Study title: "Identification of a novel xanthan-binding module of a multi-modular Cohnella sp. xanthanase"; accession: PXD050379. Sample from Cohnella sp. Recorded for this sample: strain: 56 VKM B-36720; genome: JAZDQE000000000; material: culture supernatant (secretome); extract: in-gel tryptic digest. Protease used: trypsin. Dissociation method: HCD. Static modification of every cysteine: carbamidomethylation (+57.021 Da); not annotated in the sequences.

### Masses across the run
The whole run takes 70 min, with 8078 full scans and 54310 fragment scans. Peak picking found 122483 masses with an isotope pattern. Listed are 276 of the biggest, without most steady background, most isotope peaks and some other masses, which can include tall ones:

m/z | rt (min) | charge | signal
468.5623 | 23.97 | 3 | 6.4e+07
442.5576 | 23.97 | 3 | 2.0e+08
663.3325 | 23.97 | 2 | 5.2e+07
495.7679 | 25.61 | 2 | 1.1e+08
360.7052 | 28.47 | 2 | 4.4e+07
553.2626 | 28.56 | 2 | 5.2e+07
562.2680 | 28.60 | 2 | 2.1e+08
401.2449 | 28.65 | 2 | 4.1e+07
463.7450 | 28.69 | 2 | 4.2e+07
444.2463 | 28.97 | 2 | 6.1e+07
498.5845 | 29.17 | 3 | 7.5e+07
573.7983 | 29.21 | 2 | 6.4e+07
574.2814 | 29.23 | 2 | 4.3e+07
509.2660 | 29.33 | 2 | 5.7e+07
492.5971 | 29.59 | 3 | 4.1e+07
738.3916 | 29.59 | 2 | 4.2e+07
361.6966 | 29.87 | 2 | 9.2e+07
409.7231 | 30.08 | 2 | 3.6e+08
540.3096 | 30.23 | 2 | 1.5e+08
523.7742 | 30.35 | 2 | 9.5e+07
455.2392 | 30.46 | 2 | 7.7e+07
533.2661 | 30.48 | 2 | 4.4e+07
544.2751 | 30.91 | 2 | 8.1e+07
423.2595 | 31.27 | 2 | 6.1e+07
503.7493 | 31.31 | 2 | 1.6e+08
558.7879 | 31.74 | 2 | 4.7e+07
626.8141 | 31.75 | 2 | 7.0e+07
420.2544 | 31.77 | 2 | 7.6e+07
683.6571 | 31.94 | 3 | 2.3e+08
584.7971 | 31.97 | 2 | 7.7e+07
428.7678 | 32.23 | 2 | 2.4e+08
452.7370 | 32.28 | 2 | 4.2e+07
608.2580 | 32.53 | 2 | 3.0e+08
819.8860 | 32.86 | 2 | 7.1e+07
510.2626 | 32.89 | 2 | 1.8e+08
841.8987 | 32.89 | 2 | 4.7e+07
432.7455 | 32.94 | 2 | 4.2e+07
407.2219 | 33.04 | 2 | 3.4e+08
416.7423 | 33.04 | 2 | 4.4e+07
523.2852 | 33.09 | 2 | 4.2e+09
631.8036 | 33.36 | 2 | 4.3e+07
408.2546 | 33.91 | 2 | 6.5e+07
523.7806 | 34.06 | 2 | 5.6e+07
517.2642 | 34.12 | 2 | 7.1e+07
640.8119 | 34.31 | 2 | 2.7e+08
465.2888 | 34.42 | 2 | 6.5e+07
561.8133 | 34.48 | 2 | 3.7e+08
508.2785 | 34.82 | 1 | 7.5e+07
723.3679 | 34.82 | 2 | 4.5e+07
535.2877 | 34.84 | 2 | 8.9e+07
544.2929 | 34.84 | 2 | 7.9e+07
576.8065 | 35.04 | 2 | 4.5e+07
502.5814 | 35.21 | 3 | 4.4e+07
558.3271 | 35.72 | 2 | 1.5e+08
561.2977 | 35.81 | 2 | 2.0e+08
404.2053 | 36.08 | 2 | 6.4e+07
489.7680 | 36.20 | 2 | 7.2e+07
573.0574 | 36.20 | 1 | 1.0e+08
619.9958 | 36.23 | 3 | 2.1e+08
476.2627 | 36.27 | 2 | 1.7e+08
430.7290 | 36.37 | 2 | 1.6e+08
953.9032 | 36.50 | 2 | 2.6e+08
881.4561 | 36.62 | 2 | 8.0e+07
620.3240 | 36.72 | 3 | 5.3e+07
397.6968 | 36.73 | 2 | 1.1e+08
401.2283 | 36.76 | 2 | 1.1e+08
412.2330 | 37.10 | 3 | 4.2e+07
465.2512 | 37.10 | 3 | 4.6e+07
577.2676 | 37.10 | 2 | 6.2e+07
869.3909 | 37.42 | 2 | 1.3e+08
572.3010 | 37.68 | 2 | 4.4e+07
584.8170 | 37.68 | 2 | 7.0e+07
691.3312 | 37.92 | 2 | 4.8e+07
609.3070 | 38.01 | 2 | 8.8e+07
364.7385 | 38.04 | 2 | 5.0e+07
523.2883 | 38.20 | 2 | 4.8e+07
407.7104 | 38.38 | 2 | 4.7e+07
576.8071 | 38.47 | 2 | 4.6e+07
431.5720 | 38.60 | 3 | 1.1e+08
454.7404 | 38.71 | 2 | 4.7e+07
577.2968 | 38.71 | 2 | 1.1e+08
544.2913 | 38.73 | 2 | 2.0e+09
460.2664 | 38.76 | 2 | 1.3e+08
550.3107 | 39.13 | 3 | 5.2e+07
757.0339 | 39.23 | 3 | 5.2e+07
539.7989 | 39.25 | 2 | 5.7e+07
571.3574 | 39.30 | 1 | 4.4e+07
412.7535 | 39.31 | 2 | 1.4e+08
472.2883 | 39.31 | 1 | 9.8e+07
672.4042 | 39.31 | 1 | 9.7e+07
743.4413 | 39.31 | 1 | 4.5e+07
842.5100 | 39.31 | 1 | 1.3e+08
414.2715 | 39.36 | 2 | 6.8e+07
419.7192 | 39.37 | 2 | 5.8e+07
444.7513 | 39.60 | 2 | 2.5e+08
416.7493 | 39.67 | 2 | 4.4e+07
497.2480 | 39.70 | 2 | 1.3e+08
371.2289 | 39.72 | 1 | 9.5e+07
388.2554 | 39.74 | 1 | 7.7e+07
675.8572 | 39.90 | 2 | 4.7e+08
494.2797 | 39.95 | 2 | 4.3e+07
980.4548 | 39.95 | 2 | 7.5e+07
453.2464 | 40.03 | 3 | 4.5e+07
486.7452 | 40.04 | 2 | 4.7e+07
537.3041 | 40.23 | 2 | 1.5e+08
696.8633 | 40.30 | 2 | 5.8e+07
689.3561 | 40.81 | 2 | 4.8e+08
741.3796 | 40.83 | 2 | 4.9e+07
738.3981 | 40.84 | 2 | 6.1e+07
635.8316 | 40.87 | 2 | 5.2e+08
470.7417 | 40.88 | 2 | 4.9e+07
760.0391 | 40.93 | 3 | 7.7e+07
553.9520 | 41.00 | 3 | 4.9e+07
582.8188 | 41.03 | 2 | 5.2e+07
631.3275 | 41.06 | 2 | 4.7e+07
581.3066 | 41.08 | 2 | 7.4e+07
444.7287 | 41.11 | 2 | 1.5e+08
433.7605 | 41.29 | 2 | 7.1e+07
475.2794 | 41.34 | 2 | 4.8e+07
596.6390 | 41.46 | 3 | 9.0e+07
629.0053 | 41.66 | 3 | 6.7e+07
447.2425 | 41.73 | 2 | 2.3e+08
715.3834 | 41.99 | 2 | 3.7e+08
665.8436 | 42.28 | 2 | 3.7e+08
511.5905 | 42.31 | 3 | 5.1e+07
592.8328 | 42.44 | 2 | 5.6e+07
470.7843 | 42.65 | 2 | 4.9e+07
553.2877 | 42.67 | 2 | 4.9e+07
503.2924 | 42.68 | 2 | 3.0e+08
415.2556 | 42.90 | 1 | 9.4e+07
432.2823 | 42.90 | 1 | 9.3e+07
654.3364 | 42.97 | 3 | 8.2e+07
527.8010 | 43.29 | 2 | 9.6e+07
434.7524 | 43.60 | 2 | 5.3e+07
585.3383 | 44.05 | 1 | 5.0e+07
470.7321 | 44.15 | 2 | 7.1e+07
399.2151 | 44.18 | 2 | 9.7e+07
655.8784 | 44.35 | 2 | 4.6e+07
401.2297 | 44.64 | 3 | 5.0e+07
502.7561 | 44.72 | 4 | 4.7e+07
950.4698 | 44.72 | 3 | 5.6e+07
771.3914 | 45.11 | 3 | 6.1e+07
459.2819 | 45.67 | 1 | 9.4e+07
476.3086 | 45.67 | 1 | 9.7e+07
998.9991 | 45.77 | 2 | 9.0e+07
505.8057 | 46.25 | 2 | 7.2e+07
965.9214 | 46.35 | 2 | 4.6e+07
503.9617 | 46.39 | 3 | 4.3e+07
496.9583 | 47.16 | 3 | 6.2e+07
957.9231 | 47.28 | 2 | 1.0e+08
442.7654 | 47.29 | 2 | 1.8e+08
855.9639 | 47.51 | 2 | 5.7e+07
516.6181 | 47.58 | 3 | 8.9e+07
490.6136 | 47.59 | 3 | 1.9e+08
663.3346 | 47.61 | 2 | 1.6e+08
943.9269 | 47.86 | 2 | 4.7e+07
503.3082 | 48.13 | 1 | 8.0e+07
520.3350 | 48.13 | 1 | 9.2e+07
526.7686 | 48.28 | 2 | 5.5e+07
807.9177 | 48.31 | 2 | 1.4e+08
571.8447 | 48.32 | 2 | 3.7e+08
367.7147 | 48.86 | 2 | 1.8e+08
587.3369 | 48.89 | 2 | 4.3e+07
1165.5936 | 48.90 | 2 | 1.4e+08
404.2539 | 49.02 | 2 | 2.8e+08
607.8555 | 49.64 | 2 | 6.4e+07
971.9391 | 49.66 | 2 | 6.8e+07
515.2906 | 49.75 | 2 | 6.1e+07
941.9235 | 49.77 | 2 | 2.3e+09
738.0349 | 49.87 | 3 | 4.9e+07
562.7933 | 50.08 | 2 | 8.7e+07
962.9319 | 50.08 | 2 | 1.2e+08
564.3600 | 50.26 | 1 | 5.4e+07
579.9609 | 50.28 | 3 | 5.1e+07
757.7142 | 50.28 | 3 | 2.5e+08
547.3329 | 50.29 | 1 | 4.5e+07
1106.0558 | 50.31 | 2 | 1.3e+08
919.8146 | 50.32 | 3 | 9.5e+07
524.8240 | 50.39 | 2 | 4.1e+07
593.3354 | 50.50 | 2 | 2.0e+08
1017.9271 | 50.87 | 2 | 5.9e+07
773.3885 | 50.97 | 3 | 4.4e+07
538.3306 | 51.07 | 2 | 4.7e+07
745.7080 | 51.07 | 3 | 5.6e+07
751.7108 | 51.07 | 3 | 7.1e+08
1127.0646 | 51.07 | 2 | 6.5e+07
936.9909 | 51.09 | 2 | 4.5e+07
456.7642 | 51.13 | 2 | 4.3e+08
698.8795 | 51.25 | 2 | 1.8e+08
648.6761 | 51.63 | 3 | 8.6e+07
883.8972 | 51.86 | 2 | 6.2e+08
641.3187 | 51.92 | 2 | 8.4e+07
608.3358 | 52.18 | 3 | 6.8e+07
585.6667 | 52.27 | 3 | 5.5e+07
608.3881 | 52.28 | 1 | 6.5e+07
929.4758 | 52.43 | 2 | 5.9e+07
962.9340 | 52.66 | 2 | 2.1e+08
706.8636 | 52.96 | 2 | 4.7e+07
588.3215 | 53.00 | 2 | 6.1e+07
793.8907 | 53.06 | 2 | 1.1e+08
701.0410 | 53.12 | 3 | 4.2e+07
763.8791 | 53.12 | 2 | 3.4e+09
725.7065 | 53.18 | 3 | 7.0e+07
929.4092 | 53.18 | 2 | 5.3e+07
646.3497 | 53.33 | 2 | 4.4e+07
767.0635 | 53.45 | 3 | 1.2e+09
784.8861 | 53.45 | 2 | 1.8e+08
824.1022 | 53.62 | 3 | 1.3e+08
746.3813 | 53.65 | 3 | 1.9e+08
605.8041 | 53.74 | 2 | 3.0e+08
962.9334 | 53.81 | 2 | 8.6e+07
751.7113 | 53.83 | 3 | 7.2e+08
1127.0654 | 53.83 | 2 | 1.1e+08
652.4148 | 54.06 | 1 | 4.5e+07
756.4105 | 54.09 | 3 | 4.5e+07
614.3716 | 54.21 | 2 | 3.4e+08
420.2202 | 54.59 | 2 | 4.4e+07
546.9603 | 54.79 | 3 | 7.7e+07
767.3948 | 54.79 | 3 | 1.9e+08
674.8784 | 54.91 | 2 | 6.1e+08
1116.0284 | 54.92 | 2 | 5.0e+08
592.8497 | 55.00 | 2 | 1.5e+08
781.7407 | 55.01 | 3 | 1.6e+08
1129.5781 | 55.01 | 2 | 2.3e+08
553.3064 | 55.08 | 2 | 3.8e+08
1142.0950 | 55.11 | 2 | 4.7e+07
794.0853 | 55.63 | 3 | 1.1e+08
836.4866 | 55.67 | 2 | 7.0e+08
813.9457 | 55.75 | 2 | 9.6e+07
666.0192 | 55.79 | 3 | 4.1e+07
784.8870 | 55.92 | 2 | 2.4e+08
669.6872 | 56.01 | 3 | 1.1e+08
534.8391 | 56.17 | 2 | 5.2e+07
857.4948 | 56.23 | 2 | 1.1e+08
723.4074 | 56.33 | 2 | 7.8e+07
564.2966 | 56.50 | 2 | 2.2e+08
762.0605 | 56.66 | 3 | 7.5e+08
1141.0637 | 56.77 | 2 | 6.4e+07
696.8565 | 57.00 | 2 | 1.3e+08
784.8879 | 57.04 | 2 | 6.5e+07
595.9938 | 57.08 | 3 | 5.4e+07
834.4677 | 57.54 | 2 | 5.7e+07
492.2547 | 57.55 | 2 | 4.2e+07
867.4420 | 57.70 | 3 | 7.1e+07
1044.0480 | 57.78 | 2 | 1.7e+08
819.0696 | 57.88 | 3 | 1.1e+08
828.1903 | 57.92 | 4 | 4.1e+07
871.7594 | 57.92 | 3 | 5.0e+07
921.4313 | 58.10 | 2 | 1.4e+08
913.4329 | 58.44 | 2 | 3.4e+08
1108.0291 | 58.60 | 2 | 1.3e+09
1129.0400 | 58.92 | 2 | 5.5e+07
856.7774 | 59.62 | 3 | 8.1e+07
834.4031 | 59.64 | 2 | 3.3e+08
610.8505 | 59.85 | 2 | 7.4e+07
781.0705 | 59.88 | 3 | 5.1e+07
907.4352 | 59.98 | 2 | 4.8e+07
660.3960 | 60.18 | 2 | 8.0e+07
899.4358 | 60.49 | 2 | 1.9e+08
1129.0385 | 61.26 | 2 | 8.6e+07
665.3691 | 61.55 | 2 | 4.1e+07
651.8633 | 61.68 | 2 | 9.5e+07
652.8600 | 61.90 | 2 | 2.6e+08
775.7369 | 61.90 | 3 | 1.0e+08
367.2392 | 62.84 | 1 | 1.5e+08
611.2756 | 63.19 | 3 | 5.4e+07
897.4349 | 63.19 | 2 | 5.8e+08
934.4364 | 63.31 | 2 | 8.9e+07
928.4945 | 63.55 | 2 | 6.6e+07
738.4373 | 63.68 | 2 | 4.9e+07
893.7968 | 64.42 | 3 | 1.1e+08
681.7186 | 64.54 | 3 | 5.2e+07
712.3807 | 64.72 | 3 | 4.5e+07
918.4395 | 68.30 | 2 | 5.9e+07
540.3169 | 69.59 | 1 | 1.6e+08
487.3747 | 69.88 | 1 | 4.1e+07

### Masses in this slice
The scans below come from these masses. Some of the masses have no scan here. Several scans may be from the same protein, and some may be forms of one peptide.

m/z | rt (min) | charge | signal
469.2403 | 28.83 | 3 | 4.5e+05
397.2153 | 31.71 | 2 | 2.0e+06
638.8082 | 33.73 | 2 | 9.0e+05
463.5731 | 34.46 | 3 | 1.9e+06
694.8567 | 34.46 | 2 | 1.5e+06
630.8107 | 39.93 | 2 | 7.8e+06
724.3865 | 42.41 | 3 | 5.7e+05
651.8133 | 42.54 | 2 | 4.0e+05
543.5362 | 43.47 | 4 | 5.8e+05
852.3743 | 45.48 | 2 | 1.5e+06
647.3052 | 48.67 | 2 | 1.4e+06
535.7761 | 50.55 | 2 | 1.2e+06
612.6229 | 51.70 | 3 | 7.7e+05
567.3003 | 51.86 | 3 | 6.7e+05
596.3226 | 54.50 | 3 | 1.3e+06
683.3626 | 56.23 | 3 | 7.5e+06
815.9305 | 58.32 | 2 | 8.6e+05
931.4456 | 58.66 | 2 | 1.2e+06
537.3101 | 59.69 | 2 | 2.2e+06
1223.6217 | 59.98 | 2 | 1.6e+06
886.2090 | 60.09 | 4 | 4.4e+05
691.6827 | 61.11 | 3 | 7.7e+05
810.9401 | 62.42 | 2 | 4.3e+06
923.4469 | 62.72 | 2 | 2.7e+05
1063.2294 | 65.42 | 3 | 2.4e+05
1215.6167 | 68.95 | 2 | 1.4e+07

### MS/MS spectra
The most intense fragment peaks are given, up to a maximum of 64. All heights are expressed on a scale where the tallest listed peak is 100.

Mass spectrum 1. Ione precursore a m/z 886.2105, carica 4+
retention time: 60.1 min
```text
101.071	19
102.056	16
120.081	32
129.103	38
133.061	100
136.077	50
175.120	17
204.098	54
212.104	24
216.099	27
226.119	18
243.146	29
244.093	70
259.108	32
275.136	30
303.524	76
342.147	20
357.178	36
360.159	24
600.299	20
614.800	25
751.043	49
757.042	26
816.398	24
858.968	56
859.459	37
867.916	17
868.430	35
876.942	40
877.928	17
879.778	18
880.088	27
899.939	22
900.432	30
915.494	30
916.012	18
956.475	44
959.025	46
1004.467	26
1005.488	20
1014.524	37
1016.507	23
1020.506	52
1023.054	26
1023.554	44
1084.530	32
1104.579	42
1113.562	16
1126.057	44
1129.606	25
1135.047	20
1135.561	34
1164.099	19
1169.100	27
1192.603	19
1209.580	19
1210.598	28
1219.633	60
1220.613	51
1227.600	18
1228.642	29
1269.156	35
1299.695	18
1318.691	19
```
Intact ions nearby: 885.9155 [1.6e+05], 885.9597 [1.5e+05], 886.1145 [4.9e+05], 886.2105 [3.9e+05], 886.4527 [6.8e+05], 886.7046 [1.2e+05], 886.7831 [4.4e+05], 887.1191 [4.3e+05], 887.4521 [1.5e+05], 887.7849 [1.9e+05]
Top candidate: NEITQM[Oxidation]TAVVTEYQSIFTGAVKNPEKLLDER at M+1 [highly likely, 90%]
Source protein: ABC transporter substrate-binding protein (KB449_19570, A0ABT6TMN1, Cohnella hashimotonis)
Identified fragments: b(2) (244.093) | y(21)^2 (1219.633) | y(15)^2 (858.968) | Y immonium (136.077) | y(17)^2 (959.025) | y(18)^2 M+1 (1023.554) | y(19)^2 (1104.579) | y(18)-NH3^2 (1014.524) | b(3) (357.178) | y(22)^2 (1269.156) | F immonium (120.081) | y(16)^2 (915.494) | y(20)^2 (1169.100) | a(2) (216.099) | y(18)^2 (1023.054) | b(9) (1004.467) | Q immonium (101.071) | y(23)^2 (1318.691) | y(1) (175.120) | E immonium (102.056)

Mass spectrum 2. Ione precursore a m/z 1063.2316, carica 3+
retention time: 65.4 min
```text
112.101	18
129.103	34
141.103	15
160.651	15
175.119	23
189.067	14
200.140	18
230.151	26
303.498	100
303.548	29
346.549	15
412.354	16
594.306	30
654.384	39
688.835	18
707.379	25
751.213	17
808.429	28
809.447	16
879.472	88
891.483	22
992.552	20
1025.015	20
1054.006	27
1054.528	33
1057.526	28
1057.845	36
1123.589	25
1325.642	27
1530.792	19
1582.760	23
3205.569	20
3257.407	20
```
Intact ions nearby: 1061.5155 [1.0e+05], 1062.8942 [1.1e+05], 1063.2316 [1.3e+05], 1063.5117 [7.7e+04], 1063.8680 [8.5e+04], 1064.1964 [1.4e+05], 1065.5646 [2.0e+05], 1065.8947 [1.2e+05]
Top candidate: TKPDVLPLQELEQLEQSDMIATLQQYR at M+1 [highly likely, 85%]
Source protein: Uncharacterized protein (KB449_04850, A0ABT6TBS0, Cohnella hashimotonis)
Identified fragments: y(7) (879.472) | b(6) (654.384) | y(4) (594.306) | y(6) (808.429) | y(11) (1325.642) | b(2) (230.151) | y(9) (1123.589) | y(5) (707.379) | y(13) (1582.760) | y(1) (175.119) | y(17)-NH3^2 (1025.015) | y(8) (992.552)

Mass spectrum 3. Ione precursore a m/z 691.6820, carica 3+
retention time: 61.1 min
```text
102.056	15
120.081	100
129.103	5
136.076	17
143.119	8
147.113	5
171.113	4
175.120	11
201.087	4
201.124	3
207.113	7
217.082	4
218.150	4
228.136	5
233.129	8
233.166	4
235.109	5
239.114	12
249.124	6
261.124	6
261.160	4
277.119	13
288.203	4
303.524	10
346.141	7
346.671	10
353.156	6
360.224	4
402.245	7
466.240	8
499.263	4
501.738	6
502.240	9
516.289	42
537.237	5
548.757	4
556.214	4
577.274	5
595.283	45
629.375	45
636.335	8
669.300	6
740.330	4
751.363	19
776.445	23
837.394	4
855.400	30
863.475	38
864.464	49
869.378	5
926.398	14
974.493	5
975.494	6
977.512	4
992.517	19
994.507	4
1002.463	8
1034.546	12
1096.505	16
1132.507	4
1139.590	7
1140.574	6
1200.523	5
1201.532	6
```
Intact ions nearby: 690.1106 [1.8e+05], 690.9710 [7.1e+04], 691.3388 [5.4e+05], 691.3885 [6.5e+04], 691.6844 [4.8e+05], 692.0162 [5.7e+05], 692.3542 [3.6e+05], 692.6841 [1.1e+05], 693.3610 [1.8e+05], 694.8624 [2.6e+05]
Top candidate: AHW[Dioxidation]EIAEGLGILDFEAAAK [highly likely, 85%]
Source protein: Serine--tRNA ligase (serS, A0ABT6TR63, Cohnella hashimotonis)
Identified fragments: F immonium (120.081) | y(7) (751.363) | b(10) (1096.505) | E immonium (102.056) | b(8) (926.398) | y(10) (1034.546) | y(6) (636.335) | b(5) (669.300) | internal GLG (228.136) | b(7) (869.378) | y(1) (147.113) | y(1)-H2O (129.103) | b(4) (556.214) | b(6) (740.330) | b(10)^2 (548.757) | y(2) (218.150) | y(4) (360.224) | y(2)-NH3 (201.124)

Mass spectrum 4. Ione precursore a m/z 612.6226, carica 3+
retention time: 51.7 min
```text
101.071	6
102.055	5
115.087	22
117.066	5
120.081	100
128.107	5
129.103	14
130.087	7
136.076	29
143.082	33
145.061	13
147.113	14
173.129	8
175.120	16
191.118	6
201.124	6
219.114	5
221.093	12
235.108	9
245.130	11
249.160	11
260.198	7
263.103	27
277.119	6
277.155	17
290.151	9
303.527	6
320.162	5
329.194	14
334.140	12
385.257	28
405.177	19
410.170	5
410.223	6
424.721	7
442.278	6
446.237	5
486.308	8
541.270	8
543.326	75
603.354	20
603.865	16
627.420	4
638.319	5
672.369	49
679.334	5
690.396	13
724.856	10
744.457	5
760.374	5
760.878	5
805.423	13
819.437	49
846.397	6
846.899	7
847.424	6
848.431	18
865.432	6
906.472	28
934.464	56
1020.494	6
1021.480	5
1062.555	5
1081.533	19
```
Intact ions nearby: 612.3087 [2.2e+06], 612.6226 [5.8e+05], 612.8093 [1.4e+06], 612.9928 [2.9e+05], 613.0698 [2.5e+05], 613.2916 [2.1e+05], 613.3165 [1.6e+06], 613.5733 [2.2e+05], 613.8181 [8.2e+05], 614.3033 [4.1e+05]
Top candidate: SGGDADGLIAEM[Oxidation]KEVGDR [more likely than not, 70%]
Source protein: Serine--tRNA ligase (serS, A0ABT6TR63, Cohnella hashimotonis), if the peptide is right
Identified fragments: y(1) (175.120) | b(2) (145.061) | y(13)^2 (724.856) | y(2) (290.151) | y(16)^2 M+1 (846.899) | y(16)^2 (846.397) | y(14)^2 M+1 (760.878) | a(2) (117.066) | y(14)^2 (760.374) | y(4) (446.237) | E immonium (102.055)
Probably co-isolated: AAFDFEGTPLR/2 at m/z 612.31, with b(2) (143.082) | y(3) (385.257) | b(4) (405.177) | y(4) (486.308) | y(5) (543.326) | y(6) (672.369) | y(7) (819.437) | y(8) (934.464) | y(9) (1081.533)

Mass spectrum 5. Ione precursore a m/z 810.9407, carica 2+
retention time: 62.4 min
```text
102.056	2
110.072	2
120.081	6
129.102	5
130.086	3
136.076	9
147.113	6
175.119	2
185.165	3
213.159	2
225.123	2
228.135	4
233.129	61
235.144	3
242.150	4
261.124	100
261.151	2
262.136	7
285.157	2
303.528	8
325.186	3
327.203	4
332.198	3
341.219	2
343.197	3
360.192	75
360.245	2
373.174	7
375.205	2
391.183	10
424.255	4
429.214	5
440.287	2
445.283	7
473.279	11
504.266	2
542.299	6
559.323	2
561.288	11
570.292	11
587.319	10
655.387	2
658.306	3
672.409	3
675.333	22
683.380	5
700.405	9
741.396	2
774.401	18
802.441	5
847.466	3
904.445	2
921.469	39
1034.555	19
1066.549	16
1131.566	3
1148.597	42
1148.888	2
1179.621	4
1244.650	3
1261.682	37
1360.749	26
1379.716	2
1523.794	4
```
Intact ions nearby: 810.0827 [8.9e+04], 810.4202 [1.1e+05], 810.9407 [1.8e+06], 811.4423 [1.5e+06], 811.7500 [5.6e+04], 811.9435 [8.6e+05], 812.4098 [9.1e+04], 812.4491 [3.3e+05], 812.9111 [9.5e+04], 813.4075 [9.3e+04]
Top candidate: PYVINLFVNGIEDK [almost certain, 99%]
Source protein: ABC transporter substrate-binding protein (KB449_19570, A0ABT6TMN1, Cohnella hashimotonis)
Identified fragments: b(2) (261.124) | b(3) (360.192) | a(2) (233.129) | y(10) (1148.597) | y(8) (921.469) | y(11) (1261.682) | y(12) (1360.749) | y(6) (675.333) | y(9) (1034.555) | y(7) (774.401) | y(5) (561.288) | b(4) (473.279) | b(5)-NH3 (570.292) | y(3) (391.183) | b(5) (587.319) | b(6) (700.405) | Y immonium (136.076) | a(4) (445.283) | y(3)-H2O (373.174) | y(1) (147.113) | F immonium (120.081) | y(1)-H2O (129.102) | b(6)-NH3 (683.380) | internal VIN (327.203) | internal IN (228.135) | y(6)-NH3 (658.306) | y(11)-NH3 (1244.650) | y(1)-NH3 (130.086) | internal VI-CO (185.165) | b(7) (847.466) | y(10)-NH3 (1131.566) | a(6) (672.409) | a(3) (332.198) | internal INL (341.219) | internal VI (213.159) | a(5) (559.323) | E immonium (102.056) | internal NGI (285.157) | internal NLF (375.205) | internal VINL (440.287) | y(8)-NH3 (904.445) | y(4) (504.266)

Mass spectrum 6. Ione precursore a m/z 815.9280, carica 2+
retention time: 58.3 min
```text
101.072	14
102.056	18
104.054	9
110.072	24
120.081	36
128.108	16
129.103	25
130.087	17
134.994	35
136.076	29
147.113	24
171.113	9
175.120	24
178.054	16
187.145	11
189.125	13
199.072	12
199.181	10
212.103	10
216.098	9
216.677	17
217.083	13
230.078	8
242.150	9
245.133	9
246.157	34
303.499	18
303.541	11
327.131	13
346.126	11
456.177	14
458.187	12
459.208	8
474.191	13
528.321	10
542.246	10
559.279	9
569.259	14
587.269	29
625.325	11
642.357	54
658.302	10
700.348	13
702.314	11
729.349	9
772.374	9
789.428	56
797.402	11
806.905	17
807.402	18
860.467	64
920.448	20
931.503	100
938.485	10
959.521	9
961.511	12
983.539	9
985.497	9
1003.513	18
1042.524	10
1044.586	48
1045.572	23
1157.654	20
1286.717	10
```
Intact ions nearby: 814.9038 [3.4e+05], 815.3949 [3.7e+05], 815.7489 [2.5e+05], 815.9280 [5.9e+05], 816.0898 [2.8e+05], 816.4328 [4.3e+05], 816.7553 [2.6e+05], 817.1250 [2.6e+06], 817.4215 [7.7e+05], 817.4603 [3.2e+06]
Top candidate: GASEELIAAFPAIDAR [almost certain, 99%]
Source protein: Serine--tRNA ligase (serS, A0ABT6TR63, Cohnella hashimotonis)
Identified fragments: y(9) (931.503) | y(8) (860.467) | y(7) (789.428) | y(6) (642.357) | y(10) (1044.586) | F immonium (120.081) | y(2) (246.157) | b(6) (587.269) | y(1) (175.120) | y(11) (1157.654) | E immonium (102.056) | b(5)-H2O (456.177) | a(2) (101.072) | b(6)-H2O (569.259) | internal SE (217.083) | b(5) (474.191) | b(7) (700.348) | b(4)-H2O (327.131) | internal SE-H2O (199.072) | internal SEE (346.126) | y(6)-NH3 (625.325) | y(12) (1286.717) | b(3) (216.098) | internal SEEL (459.208)

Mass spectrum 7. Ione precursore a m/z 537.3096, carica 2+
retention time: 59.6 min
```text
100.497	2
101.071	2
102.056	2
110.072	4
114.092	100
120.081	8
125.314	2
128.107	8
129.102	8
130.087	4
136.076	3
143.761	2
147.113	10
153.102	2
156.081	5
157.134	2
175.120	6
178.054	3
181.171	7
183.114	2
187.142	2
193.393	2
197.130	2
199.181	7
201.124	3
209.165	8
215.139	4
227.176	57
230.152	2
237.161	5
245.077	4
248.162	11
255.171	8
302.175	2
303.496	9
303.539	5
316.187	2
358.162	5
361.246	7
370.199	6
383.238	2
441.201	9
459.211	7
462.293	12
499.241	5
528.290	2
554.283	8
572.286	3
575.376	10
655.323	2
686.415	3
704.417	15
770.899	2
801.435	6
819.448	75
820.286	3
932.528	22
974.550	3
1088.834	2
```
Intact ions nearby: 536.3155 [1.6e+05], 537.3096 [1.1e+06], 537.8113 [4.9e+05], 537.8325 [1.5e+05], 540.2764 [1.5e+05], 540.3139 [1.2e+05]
Top candidate: [Acetyl]-VLDELTLTK [highly likely, 85%]
Source protein: Keratin, type I cytoskeletal 10 (KRT10, P13645, Homo sapiens) (or a close relative), a common contaminant
Identified fragments: a(1) (114.092) | y(7) (819.448) | a(2) (227.176) | y(8) (932.528) | y(6) (704.417) | y(4) (462.293) | y(2) (248.162) | y(1) (147.113) | y(5) (575.376) | y(1)-H2O (129.102) | b(2) (255.171) | internal DELT (459.211) | y(3) (361.246) | b(3) (370.199) | y(7)-H2O (801.435) | b(4) (499.241) | b(2)-H2O (237.161) | internal LDE (358.162) | y(1)-NH3 (130.087) | internal DE (245.077) | internal LT (215.139) | y(6)-H2O (686.415) | internal TLT (316.187) | E immonium (102.056) | internal LT-H2O (197.130) | y(2)-H2O (230.152) | internal LT-CO (187.142)

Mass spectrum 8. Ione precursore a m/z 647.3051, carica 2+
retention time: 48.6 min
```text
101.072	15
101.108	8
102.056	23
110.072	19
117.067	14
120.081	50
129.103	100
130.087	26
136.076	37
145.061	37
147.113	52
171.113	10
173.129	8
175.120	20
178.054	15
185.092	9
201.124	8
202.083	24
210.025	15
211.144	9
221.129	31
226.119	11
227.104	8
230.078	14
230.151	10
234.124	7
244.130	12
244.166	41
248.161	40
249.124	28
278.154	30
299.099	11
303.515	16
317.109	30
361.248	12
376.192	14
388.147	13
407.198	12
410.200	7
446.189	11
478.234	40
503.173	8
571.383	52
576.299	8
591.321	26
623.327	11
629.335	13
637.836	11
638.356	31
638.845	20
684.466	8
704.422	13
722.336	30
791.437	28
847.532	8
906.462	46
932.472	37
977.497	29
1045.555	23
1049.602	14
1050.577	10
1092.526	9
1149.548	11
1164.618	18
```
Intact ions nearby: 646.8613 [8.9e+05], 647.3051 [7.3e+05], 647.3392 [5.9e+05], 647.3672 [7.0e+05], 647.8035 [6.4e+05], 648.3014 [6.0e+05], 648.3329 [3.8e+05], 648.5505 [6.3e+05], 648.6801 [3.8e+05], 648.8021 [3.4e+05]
Top candidate: SGGDADGLIAE[Methyl]M[Oxidation]K [highly likely, 85%]
Source protein: Serine--tRNA ligase (serS, A0ABT6TR63, Cohnella hashimotonis)
Identified fragments: y(1)-H2O (129.103) | y(1) (147.113) | y(8) (906.462) | b(2) (145.061) | b(4) (317.109) | y(9) (977.497) | y(7) (791.437) | y(1)-NH3 (130.087) | b(3) (202.083) | internal GGD (230.078) | a(2) (117.067) | b(5) (388.147) | y(11) (1149.548) | b(4)-H2O (299.099) | y(2)-CH4SO (230.151) | y(10) (1092.526) | b(6) (503.173) | K immonium (101.108)

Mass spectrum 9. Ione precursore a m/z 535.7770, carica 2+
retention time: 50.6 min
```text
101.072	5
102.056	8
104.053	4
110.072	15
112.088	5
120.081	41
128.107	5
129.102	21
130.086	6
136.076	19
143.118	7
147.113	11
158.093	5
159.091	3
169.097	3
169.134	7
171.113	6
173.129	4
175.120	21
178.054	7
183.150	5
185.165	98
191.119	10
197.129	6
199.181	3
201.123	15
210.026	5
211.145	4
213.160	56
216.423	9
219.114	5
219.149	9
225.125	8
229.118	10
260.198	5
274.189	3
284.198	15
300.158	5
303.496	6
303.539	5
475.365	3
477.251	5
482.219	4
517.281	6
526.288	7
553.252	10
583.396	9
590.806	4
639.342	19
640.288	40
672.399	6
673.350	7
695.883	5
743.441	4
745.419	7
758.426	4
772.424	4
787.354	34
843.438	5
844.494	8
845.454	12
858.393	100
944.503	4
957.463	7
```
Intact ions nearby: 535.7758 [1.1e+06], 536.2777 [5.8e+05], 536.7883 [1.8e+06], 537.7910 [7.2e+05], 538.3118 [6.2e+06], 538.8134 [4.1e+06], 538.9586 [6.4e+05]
Top candidate: LVAFSACFR [almost certain, 99%]
Source protein: Serine--tRNA ligase (serS, A0ABT6TR63, Cohnella hashimotonis)
Identified fragments: y(7) (858.393) | a(2) (185.165) | b(2) (213.160) | F immonium (120.081) | y(5) (640.288) | y(6) (787.354) | y(1) (175.120) | b(3) (284.198) | internal AF-CO (191.119) | y(4) (553.252) | y(8) (957.463) | internal VA-CO (143.118) | internal VA (171.113) | internal AF (219.114) | R-NH3 immonium (112.088) | y(1)-NH3 (158.093) | y(3) (482.219)

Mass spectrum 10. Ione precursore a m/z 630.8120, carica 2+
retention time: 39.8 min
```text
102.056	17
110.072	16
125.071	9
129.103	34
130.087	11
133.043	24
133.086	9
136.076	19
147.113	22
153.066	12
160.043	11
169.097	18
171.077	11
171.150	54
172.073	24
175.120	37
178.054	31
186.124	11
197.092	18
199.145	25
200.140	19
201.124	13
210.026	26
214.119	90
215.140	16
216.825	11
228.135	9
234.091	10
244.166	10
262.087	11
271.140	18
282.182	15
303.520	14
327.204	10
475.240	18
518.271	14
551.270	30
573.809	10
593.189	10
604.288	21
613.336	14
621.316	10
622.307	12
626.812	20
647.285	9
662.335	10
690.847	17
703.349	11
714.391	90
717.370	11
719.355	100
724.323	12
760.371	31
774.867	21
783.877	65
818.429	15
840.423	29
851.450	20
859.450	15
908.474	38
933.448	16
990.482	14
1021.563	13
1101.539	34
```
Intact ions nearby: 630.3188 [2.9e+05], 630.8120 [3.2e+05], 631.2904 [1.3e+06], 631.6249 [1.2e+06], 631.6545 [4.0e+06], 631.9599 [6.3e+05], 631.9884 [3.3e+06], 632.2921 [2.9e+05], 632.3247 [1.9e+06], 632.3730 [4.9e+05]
Top candidate: GNVMVICENPK [highly likely, 90%]
Source protein: Large ribosomal subunit protein bL36 (rpmJ, A0A3D9HUN1, Cohnella phaseoli)
Identified fragments: y(1)-H2O (129.103) | y(6) (760.371) | b(2) (172.073) | C(cam) immonium (133.043) | y(1) (147.113) | b(3) (271.140) | E immonium (102.056) | y(7) (859.450) | y(8) (990.482) | y(1)-NH3 (130.087) | y(2) (244.166) | y(5) (647.285)

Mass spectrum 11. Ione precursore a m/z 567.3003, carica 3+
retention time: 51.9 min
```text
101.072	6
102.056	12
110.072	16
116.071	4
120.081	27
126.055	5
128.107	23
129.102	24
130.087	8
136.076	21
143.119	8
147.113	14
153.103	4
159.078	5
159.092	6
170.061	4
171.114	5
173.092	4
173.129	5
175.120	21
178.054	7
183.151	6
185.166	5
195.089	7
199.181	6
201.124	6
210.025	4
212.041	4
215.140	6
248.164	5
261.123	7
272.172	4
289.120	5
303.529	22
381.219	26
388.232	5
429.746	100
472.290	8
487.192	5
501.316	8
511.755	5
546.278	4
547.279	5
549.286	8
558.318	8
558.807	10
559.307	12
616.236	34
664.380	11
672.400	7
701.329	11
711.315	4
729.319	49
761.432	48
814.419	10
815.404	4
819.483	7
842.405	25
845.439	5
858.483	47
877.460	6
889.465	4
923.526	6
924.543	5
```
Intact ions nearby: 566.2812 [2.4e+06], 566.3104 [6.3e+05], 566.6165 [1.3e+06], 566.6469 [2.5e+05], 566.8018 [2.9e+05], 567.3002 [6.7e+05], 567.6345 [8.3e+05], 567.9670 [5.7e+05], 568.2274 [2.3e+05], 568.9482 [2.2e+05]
Top candidate: HGYEEILPPYIVNR [almost certain, 99%]
Source protein: Serine--tRNA ligase (serS, A0ABT6TR63, Cohnella hashimotonis)
Identified fragments: y(7)^2 (429.746) | b(6) (729.319) | y(6) (761.432) | y(7) (858.483) | b(5) (616.236) | y(6)^2 (381.219) | b(7) (842.405) | y(1) (175.120) | Y immonium (136.076) | H immonium (110.072) | E immonium (102.056) | y(5) (664.380) | a(6) (701.329) | y(4) (501.316) | b(2) (195.089) | internal PY (261.123) | y(3) (388.232) | b(4) (487.192) | b(6)-H2O (711.315)

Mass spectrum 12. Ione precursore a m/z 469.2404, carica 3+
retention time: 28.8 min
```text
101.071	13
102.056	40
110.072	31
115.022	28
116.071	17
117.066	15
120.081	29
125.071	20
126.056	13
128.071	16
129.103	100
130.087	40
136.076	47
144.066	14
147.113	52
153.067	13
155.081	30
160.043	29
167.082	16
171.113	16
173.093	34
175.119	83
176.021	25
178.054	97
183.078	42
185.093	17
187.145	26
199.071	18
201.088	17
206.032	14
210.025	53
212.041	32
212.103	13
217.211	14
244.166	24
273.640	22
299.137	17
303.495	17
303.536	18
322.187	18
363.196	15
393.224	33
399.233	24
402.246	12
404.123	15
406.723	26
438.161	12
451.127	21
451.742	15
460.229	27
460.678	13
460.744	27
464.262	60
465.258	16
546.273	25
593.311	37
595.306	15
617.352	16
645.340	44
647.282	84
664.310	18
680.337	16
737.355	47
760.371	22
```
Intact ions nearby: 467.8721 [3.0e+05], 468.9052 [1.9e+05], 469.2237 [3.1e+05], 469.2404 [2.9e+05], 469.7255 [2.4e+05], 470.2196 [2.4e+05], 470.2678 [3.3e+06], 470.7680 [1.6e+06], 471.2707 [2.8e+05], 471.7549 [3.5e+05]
Top candidate: KGNVM[Oxidation]VICENPK at M+1 [almost certain, 99%]
Source protein: Large ribosomal subunit protein bL36 (rpmJ, A0A3D9HUN1, Cohnella phaseoli)
Identified fragments: y(1)-H2O (129.103) | y(5) (647.282) | y(1) (147.113) | b(6) (645.340) | y(1)-NH3 (130.087) | E immonium (102.056) | b(5) (546.273) | y(2) (244.166) | b(4) (399.233) | b(5)^2 (273.640) | y(6) (760.371)

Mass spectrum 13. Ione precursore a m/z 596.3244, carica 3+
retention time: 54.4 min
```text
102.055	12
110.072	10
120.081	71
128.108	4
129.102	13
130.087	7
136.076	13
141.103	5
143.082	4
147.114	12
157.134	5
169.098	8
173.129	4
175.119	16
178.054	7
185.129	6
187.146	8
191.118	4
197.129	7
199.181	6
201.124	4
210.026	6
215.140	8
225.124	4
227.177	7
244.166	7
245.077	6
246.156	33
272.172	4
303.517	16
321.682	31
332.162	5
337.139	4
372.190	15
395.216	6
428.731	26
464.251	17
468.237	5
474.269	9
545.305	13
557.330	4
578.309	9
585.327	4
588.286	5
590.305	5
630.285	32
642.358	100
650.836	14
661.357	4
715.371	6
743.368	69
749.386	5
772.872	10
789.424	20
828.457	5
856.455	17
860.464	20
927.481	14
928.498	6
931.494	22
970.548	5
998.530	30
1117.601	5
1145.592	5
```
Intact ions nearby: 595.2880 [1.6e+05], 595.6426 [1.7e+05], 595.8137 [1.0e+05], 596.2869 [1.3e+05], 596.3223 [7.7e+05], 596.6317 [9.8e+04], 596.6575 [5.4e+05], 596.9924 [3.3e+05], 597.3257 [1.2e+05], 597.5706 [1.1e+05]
Against scan 6, the neutral mass is about 156.11 Da heavier. Recurring here: that scan's y(1), y(2), y(6), y(7), y(8) and y(9). Moved by the same mass: that scan's b(6) to 743.368 (b(7) here), b(7) to 856.455 (b(8) here).
Top candidate: RGASEELIAAFPAIDAR [almost certain, 99%]
Source protein: Serine--tRNA ligase (serS, A0ABT6TR63, Cohnella hashimotonis)
Identified fragments: y(6) (642.358) | F immonium (120.081) | b(7) (743.368) | y(2) (246.156) | b(6) (630.285) | y(6)^2 (321.682) | b(10) (998.530) | b(8)^2 (428.731) | y(9) (931.494) | y(7) (789.424) | y(8) (860.464) | b(9)^2 (464.251) | b(8) (856.455) | y(1) (175.119) | b(7)^2 (372.190) | b(9) (927.481) | y(5) (545.305) | E immonium (102.055) | y(4) (474.269) | internal PA (169.098) | internal LI (227.177) | internal LI-CO (199.181) | internal IA (185.129) | y(7)^2 (395.216) | a(7) (715.371) | internal PA-CO (141.103) | a(8) (828.457) | a(11) (1117.601) | b(11) (1145.592) | internal IA-CO (157.134) | internal AA (143.082)

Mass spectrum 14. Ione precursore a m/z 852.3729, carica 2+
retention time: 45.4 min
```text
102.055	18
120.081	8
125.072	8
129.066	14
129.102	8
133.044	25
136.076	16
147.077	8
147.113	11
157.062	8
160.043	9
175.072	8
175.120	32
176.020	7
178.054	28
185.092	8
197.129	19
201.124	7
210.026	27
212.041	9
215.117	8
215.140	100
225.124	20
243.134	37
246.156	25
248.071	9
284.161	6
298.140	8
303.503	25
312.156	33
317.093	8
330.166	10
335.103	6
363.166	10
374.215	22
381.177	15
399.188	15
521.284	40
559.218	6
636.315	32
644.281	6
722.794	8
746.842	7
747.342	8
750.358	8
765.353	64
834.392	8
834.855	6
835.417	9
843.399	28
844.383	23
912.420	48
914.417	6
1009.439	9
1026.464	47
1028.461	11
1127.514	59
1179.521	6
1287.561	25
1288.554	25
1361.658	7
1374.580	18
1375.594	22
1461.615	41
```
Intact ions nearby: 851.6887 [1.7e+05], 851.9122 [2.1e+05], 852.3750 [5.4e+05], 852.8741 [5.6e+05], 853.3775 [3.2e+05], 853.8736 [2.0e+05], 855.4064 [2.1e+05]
Top candidate: EISSCTNFEDFQAR [almost certain, 99%]
Source protein: Serine--tRNA ligase (serS, A0ABT6TR63, Cohnella hashimotonis)
Identified fragments: a(2) (215.140) | y(6) (765.353) | y(9) (1127.514) | y(7) (912.420) | y(8) (1026.464) | y(12) (1461.615) | y(4) (521.284) | b(2) (243.134) | b(3)-H2O (312.156) | y(1) (175.120) | y(5) (636.315) | y(10) M+1 (1288.554) | y(2) (246.156) | y(10) (1287.561) | C(cam) immonium (133.044) | y(3) (374.215) | y(11) M+1 (1375.594) | b(2)-H2O (225.124) | y(11) (1374.580) | a(1) (102.055) | b(4)-H2O (399.188) | internal TNF (363.166) | b(3) (330.166) | internal SC (248.071) | y(8)-NH3 (1009.439) | y(12)-NH3^2 (722.794) | internal SS-CO (147.077) | internal SS-H2O (157.062) | F immonium (120.081) | y(6)-H2O (747.342) | internal SSC-H2O (317.093) | internal SS (175.072) | internal IS (201.124) | internal SSC (335.103) | y(10)^2 (644.281) | b(5)-H2O (559.218)

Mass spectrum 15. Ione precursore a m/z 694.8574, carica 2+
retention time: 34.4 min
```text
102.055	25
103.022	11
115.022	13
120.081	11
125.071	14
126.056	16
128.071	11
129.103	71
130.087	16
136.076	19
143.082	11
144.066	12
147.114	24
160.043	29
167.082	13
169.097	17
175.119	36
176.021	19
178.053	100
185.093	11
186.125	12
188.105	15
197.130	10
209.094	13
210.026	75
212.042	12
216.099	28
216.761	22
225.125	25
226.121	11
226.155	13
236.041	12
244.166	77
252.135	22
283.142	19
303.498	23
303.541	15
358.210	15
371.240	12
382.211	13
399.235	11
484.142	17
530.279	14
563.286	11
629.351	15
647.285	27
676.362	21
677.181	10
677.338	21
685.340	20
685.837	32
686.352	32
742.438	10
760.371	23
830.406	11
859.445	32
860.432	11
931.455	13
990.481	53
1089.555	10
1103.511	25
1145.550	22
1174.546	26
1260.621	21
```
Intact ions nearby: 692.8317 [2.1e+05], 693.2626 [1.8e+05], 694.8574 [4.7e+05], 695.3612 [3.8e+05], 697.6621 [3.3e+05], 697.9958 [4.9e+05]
Relative to scan 10, this peptide measures about 128.09 Da heavier. Shared peaks include scan 10's y(1), y(2), y(5), y(6), y(7) and y(8). Shifted by that mass: that scan's b(3) to 399.235 (b(4) here).
Top candidate: KGNVMVICENPK [almost certain, 99%]
Source protein: Large ribosomal subunit protein bL36 (rpmJ, A0A3D9HUN1, Cohnella phaseoli)
Identified fragments: y(2) (244.166) | y(1)-H2O (129.103) | y(8) (990.481) | y(7) (859.445) | p-NH3^2 (686.352) | y(5) (647.285) | E immonium (102.055) | y(1) (147.114) | y(6) (760.371) | b(10) (1145.550) | y(11) (1260.621) | b(3)-NH3 (283.142) | b(2)-NH3 (169.097) | y(1)-NH3 (130.087) | y(3) (358.210) | b(6) (629.351) | b(5) (530.279) | y(2)-H2O (226.155) | b(4)-NH3 (382.211) | a(4) (371.240) | b(2) (186.125) | b(4) (399.235) | y(9) (1089.555) | b(7) (742.438)

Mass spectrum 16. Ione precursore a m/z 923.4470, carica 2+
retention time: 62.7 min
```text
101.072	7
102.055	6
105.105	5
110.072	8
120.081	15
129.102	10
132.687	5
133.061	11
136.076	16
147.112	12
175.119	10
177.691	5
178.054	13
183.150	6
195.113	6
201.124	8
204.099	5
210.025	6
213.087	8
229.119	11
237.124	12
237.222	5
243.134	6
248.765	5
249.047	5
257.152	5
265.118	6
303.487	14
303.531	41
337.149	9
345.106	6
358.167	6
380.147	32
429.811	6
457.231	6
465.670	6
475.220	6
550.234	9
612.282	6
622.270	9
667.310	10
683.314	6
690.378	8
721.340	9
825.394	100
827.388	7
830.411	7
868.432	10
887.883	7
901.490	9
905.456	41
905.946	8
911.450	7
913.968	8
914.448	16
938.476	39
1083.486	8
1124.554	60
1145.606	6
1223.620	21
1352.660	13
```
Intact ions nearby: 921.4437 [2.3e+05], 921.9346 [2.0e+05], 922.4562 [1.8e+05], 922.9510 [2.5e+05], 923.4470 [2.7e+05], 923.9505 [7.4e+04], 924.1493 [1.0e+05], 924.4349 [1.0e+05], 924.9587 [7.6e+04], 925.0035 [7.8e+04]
Top candidate: TYDLEVWLPSMATYR at M+1 [almost certain, 99%]
Source protein: Serine--tRNA ligase (serS, A0ABT6TR63, Cohnella hashimotonis)
Identified fragments: y(7) (825.394) | y(9) (1124.554) | y(8) (938.476) | b(3) (380.147) | y(10) (1223.620) | p-NH3^2 (914.448) | Y immonium (136.076) | y(11) (1352.660) | a(2) (237.124) | internal DL (229.119) | y(1) (175.119) | b(6) (721.340) | b(5) (622.270) | internal DL-CO (201.124) | E immonium (102.055) | internal LE (243.134) | internal DLEV (457.231) | b(2) (265.118) | b(4)-H2O (475.220)

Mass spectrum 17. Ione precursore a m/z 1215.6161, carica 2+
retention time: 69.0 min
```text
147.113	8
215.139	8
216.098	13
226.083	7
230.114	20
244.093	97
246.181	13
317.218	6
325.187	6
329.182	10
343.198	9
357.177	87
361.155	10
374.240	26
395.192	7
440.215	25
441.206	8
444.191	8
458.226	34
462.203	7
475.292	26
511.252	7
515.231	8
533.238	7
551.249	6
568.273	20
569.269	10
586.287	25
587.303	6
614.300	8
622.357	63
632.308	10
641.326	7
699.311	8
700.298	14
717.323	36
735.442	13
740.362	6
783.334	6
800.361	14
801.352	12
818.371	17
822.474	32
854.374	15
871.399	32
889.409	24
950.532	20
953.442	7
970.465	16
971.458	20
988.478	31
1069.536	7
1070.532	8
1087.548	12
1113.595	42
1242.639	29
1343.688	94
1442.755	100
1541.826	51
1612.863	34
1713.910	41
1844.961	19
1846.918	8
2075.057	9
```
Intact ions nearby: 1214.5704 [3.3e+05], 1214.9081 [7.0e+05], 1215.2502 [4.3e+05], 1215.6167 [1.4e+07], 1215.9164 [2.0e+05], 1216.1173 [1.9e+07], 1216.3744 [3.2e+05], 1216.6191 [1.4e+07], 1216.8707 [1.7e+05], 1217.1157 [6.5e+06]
Top candidate: NEITQMTAVVTEYQSIFTGAVK [almost certain, 99%]
Source protein: ABC transporter substrate-binding protein (KB449_19570, A0ABT6TMN1, Cohnella hashimotonis)
Identified fragments: y(13) (1442.755) | b(2) (244.093) | y(12) (1343.688) | b(3) (357.177) | y(6) (622.357) | y(14) (1541.826) | y(10) (1113.595) | y(16) (1713.910) | b(6) (717.323) | y(15) (1612.863) | b(4) (458.226) | y(8) (822.474) | b(8)-H2O (871.399) | b(9) (988.478) | y(11) (1242.639) | y(5) (475.292) | y(4) (374.240) | b(4)-H2O (440.215) | b(5) (586.287) | b(8) (889.409) | y(9) (950.532) | internal TQ (230.114) | b(5)-H2O (568.273) | b(9)-NH3 (971.458) | y(17) (1844.961) | b(7) (818.371) | b(9)-H2O (970.465) | b(7)-H2O (800.361) | b(6)-NH3 (700.298) | a(2) (216.098) | y(7) (735.442) | y(2) (246.181) | b(7)-NH3 (801.352) | b(10) (1087.548) | internal TQM (361.155) | a(3) (329.182) | internal ITQ (343.198) | internal IT (215.139) | b(6)-H2O (699.311) | y(1) (147.113) | b(10)-H2O M+1 (1070.532) | b(2)-H2O (226.083) | internal TQMT (462.203) | b(10)-H2O (1069.536) | y(3) (317.218) | internal ITQ-H2O (325.187)

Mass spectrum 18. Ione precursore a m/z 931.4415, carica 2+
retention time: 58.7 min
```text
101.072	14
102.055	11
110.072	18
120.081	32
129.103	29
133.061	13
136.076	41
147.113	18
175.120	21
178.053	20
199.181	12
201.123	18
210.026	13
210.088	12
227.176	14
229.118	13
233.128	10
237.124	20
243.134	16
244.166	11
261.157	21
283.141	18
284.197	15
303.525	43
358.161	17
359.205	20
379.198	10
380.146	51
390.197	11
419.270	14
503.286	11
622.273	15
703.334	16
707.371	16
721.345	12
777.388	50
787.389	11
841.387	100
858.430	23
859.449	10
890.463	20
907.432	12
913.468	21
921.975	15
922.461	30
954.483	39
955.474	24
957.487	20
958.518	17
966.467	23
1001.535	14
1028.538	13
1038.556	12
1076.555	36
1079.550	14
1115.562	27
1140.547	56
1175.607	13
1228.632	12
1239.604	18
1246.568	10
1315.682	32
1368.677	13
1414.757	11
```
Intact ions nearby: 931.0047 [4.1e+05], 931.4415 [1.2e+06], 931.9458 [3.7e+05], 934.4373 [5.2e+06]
Top candidate: TYDLEVWLPSM[Oxidation]ATYR at M+1 [highly likely, 85%]
Source protein: Serine--tRNA ligase (serS, A0ABT6TR63, Cohnella hashimotonis)
Identified fragments: y(7) (841.387) | y(9) (1140.547) | b(3) (380.146) | y(7)-CH4SO (777.388) | Y immonium (136.076) | y(8) (954.483) | y(9)-CH4SO (1076.555) | y(1) (175.120) | a(2) (237.124) | y(10) (1239.604) | internal DLE (358.161) | b(6)-H2O (703.334) | b(5) (622.273) | y(11) (1368.677) | b(6) (721.345) | b(7) (907.432) | E immonium (102.055)

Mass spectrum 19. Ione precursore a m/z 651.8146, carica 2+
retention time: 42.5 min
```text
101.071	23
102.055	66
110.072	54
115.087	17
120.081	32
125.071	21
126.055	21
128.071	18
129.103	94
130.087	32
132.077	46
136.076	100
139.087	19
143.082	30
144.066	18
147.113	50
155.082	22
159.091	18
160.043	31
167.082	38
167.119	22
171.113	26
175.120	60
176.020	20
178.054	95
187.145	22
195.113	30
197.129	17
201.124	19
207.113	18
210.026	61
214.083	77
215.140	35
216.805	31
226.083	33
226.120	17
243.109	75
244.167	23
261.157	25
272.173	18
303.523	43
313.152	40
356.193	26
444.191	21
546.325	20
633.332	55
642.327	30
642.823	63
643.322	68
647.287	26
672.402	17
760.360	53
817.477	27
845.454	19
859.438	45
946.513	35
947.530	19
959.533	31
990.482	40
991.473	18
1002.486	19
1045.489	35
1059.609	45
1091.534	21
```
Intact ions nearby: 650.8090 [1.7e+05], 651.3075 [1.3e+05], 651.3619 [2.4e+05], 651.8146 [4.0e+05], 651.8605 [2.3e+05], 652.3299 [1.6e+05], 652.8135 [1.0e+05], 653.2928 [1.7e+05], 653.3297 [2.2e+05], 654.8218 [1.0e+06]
Relative to scan 10, the neutral mass is about 42.01 Da heavier. Recurring here: that scan's y(1), y(2), y(5), y(6), y(7) and y(8). Moved by the same mass: that scan's b(2) to 214.083, b(3) to 313.152.
Top candidate: [Acetyl]-GNVMVICENPK [highly likely, 85%]
Source protein: Large ribosomal subunit protein bL36 (rpmJ, A0A3D9HUN1, Cohnella phaseoli)
Identified fragments: y(1)-H2O (129.103) | b(2) (214.083) | E immonium (102.055) | y(6) (760.360) | y(1) (147.113) | y(7) (859.438) | y(8) (990.482) | b(3) (313.152) | y(1)-NH3 (130.087) | y(5) (647.287) | y(2) (244.167) | b(4) (444.191)

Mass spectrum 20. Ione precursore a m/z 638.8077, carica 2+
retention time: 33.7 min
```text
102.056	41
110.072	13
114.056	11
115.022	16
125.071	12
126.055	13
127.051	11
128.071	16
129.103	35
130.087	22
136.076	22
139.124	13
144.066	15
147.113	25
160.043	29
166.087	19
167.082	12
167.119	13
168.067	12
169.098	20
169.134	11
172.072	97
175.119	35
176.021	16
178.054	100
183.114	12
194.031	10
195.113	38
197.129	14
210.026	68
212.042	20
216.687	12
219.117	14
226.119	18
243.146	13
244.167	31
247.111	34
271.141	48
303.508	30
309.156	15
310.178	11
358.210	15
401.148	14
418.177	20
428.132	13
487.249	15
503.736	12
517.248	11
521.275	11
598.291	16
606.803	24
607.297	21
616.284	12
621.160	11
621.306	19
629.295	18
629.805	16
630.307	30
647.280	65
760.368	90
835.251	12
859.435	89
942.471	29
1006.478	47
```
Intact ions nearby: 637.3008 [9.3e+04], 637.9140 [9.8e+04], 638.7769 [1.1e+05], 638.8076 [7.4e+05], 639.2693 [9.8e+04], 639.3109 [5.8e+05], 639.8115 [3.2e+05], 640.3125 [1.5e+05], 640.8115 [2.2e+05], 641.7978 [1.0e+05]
Against scan 10, this peptide measures about 15.99 Da heavier. Recurring here: that scan's b(2), b(3), y(1), y(2), y(5), y(6) and y(7). Moved by the same mass: scan 10's y(8) to 1006.478.
Top candidate: GNVM[Oxidation]VICENPK [almost certain, 99%]
Source protein: Large ribosomal subunit protein bL36 (rpmJ, A0A3D9HUN1, Cohnella phaseoli)
Identified fragments: b(2) (172.072) | y(6) (760.368) | y(7) (859.435) | y(5) (647.280) | b(3) (271.141) | y(8) (1006.478) | E immonium (102.056) | y(1)-H2O (129.103) | y(2) (244.167) | y(8)-CH4SO (942.471) | y(1) (147.113) | p-CH4SO^2 (606.803) | y(1)-NH3 (130.087) | b(4) (418.177) | p-H2O^2 (629.805) | y(4) (487.249) | y(3) (358.210) | b(4)-NH3 (401.148) | a(3) (243.146) | y(8)^2 (503.736) | b(5) (517.248)

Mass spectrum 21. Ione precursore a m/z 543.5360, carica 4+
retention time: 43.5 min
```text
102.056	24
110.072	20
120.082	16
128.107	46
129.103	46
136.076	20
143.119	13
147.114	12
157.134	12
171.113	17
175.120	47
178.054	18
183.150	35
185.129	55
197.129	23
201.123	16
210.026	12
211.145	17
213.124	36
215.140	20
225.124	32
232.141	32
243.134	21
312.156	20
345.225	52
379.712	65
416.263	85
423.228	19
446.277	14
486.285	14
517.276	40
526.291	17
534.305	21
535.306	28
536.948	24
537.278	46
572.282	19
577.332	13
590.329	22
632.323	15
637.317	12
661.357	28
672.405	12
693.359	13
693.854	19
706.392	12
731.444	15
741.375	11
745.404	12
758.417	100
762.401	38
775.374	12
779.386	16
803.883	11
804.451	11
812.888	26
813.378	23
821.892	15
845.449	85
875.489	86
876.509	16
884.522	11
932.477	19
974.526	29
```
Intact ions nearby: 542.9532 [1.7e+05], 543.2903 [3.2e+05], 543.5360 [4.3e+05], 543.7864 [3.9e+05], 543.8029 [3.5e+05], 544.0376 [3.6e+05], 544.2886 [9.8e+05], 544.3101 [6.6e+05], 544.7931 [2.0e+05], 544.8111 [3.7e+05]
Top candidate: ETGAKPEYVHTLN[Deamidated]GSGLALGR [highly likely, 85%]
Source protein: Serine--tRNA ligase (serS, A0ABT6TR63, Cohnella hashimotonis)
Identified fragments: y(9) (845.449) | y(4) (416.263) | y(3) (345.225) | y(1) (175.120) | y(2) (232.141) | b(16)-H2O^2 (812.888) | a(1) (102.056) | b(16)-NH3^2 (813.378) | H immonium (110.072) | Y immonium (136.076) | y(9)^2 (423.228) | b(16)^2 (821.892)

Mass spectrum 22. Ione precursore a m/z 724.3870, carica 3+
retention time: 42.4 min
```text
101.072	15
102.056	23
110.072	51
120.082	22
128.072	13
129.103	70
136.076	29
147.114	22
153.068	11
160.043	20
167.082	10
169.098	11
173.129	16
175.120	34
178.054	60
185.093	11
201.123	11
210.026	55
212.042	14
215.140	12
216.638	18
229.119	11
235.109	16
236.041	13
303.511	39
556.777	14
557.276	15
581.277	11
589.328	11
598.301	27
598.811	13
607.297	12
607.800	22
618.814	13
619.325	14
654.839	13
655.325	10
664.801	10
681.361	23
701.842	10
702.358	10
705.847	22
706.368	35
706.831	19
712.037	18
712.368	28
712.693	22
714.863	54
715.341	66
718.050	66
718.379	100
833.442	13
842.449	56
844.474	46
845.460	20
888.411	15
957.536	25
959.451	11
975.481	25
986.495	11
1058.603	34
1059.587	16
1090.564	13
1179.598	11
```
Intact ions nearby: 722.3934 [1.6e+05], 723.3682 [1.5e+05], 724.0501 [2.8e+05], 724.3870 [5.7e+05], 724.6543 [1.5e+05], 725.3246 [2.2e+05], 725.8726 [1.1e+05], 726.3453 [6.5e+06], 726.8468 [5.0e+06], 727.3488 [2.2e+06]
Top candidate: ETGAKPEYVHTLNGSGLALGR at M+1 [more likely than not, 70%]
Source protein: Serine--tRNA ligase (serS, A0ABT6TR63, Cohnella hashimotonis), if the peptide is right
Identified fragments: p-NH3^3 (718.379) | p-H2O^3 (718.050) | y(16)^2 (842.449) | H immonium (110.072) | y(9) (844.474) | y(11) (1058.603) | y(1) (175.120) | Y immonium (136.076) | b(11)-H2O^2 (598.301) | b(9) (975.481) | y(10) (957.536) | a(1) (102.056) | b(11)^2 M+1 (607.800) | b(10)^2 M+1 (557.276) | b(10)^2 (556.777) | b(12)-H2O^2 (654.839) | y(16)-H2O^2 (833.442) | b(11)^2 (607.297) | y(12)-H2O^2 (589.328) | b(12)-NH3^2 (655.325)

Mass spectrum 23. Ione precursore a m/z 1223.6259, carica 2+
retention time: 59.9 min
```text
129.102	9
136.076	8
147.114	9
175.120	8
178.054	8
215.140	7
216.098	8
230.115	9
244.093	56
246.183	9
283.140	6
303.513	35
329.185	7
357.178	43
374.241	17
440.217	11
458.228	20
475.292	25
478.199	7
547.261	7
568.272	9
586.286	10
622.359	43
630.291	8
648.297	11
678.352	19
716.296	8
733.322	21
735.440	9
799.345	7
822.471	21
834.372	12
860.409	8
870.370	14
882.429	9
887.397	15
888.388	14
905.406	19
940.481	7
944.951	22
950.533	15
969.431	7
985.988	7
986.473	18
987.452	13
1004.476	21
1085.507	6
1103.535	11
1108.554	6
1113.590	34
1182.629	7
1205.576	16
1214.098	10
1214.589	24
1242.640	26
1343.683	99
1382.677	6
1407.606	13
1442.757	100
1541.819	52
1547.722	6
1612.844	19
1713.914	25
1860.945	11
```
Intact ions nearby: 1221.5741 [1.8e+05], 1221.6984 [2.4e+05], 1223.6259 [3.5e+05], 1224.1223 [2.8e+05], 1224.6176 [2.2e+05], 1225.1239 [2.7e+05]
Against scan 17, the neutral mass is about 16.02 Da heavier. Recurring here: scan 17's y(9), y(10), y(11), y(12), y(13), y(14), y(15) and y(16). Moved by the same mass: scan 17's b(7) to 834.372, b(9) to 1004.476, y(17) to 1860.945.
Top candidate: NEITQM[Oxidation]TAVVTEYQSIFTGAVK [highly likely, 90%]
Source protein: ABC transporter substrate-binding protein (KB449_19570, A0ABT6TMN1, Cohnella hashimotonis)
Identified fragments: y(13) (1442.757) | y(12) (1343.683) | b(2) (244.093) | y(14) (1541.819) | b(3) (357.178) | y(6) (622.359) | y(10) (1113.590) | y(11) (1242.640) | y(16) (1713.914) | y(5) (475.292) | b(6) (733.322) | b(9) (1004.476) | y(8) (822.471) | b(4) (458.228) | y(15) (1612.844) | b(8) (905.406) | b(9)-H2O (986.473) | y(4) (374.241) | y(9) (950.533) | b(8)-H2O (887.397) | b(8)-NH3 (888.388) | b(9)-NH3 (987.452) | b(7) (834.372) | b(10) (1103.535) | y(17) (1860.945) | b(4)-H2O (440.217) | b(5) (586.286) | y(7) (735.440) | internal TQ (230.115) | y(1)-H2O (129.102) | y(1) (147.114) | b(5)-H2O (568.272) | y(2) (246.183) | a(2) (216.098) | b(6)-NH3 (716.296) | Y immonium (136.076) | b(9)-CH4SO (940.481) | internal TQM[Oxidation]T (478.199) | internal IT (215.140) | y(18)-H2O^2 (985.988) | a(3) (329.185)

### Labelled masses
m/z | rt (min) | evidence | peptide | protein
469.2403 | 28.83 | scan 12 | KGNVM[Oxidation]VICENPK at M+1 | rpmJ
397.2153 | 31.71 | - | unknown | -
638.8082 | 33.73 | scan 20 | GNVM[Oxidation]VICENPK | rpmJ
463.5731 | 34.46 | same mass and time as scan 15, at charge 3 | KGNVMVICENPK | rpmJ
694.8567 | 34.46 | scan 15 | KGNVMVICENPK | rpmJ
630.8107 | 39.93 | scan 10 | GNVMVICENPK | rpmJ
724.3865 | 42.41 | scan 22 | ETGAKPEYVHTLNGSGLALGR at M+1 (uncertain) | serS, if the peptide is right
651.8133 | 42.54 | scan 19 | [Acetyl]-GNVMVICENPK | rpmJ
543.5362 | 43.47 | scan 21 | ETGAKPEYVHTLN[Deamidated]GSGLALGR | serS
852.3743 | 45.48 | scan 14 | EISSCTNFEDFQAR | serS
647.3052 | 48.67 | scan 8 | SGGDADGLIAE[Methyl]M[Oxidation]K | serS
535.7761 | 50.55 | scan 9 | LVAFSACFR | serS
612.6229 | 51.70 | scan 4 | SGGDADGLIAEM[Oxidation]KEVGDR (uncertain) | serS, if the peptide is right
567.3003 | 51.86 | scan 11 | HGYEEILPPYIVNR | serS
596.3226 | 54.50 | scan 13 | RGASEELIAAFPAIDAR | serS
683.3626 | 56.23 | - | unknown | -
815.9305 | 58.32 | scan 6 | GASEELIAAFPAIDAR | serS
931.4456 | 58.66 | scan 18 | TYDLEVWLPSM[Oxidation]ATYR at M+1 | serS
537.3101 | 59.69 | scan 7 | [Acetyl]-VLDELTLTK | KRT10 of Homo sapiens (or a close relative), a contaminant
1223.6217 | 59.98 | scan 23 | NEITQM[Oxidation]TAVVTEYQSIFTGAVK | ABC transporter substrate-binding protein (A0ABT6TMN1)
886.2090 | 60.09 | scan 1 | NEITQM[Oxidation]TAVVTEYQSIFTGAVKNPEKLLDER at M+1 | ABC transporter substrate-binding protein (A0ABT6TMN1)
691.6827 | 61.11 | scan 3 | AHW[Dioxidation]EIAEGLGILDFEAAAK | serS
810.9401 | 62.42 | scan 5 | PYVINLFVNGIEDK | ABC transporter substrate-binding protein (A0ABT6TMN1)
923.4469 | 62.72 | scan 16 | TYDLEVWLPSMATYR at M+1 | serS
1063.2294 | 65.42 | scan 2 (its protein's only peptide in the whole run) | TKPDVLPLQELEQLEQSDMIATLQQYR at M+1 | Uncharacterized protein (A0ABT6TBS0) (rests on one peptide)
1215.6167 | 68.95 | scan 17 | NEITQMTAVVTEYQSIFTGAVK | ABC transporter substrate-binding protein (A0ABT6TMN1)

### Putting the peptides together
- Scans 1, 5, 17 and 23: 3 peptides of ABC transporter substrate-binding protein (KB449_19570, A0ABT6TMN1, Cohnella hashimotonis). These scans cover residues 396-409 and 479-509 of its 538 residues.
- Scans 3, 6, 8, 9, 11, 13, 14, 16, 18 and 21: 9 peptides of Serine--tRNA ligase (serS, A0ABT6TR63, Cohnella hashimotonis). These scans cover residues 21-37, 65-77, 139-157, 189-202, 254-262, 334-362 and 371-391 of its 428 residues. Scans 4 and 22 may belong here too.
- Scans 10, 12, 15, 19 and 20: 2 peptides of Large ribosomal subunit protein bL36 (rpmJ, A0A3D9HUN1, Cohnella phaseoli). These scans cover residues 20-31 of its 37 residues.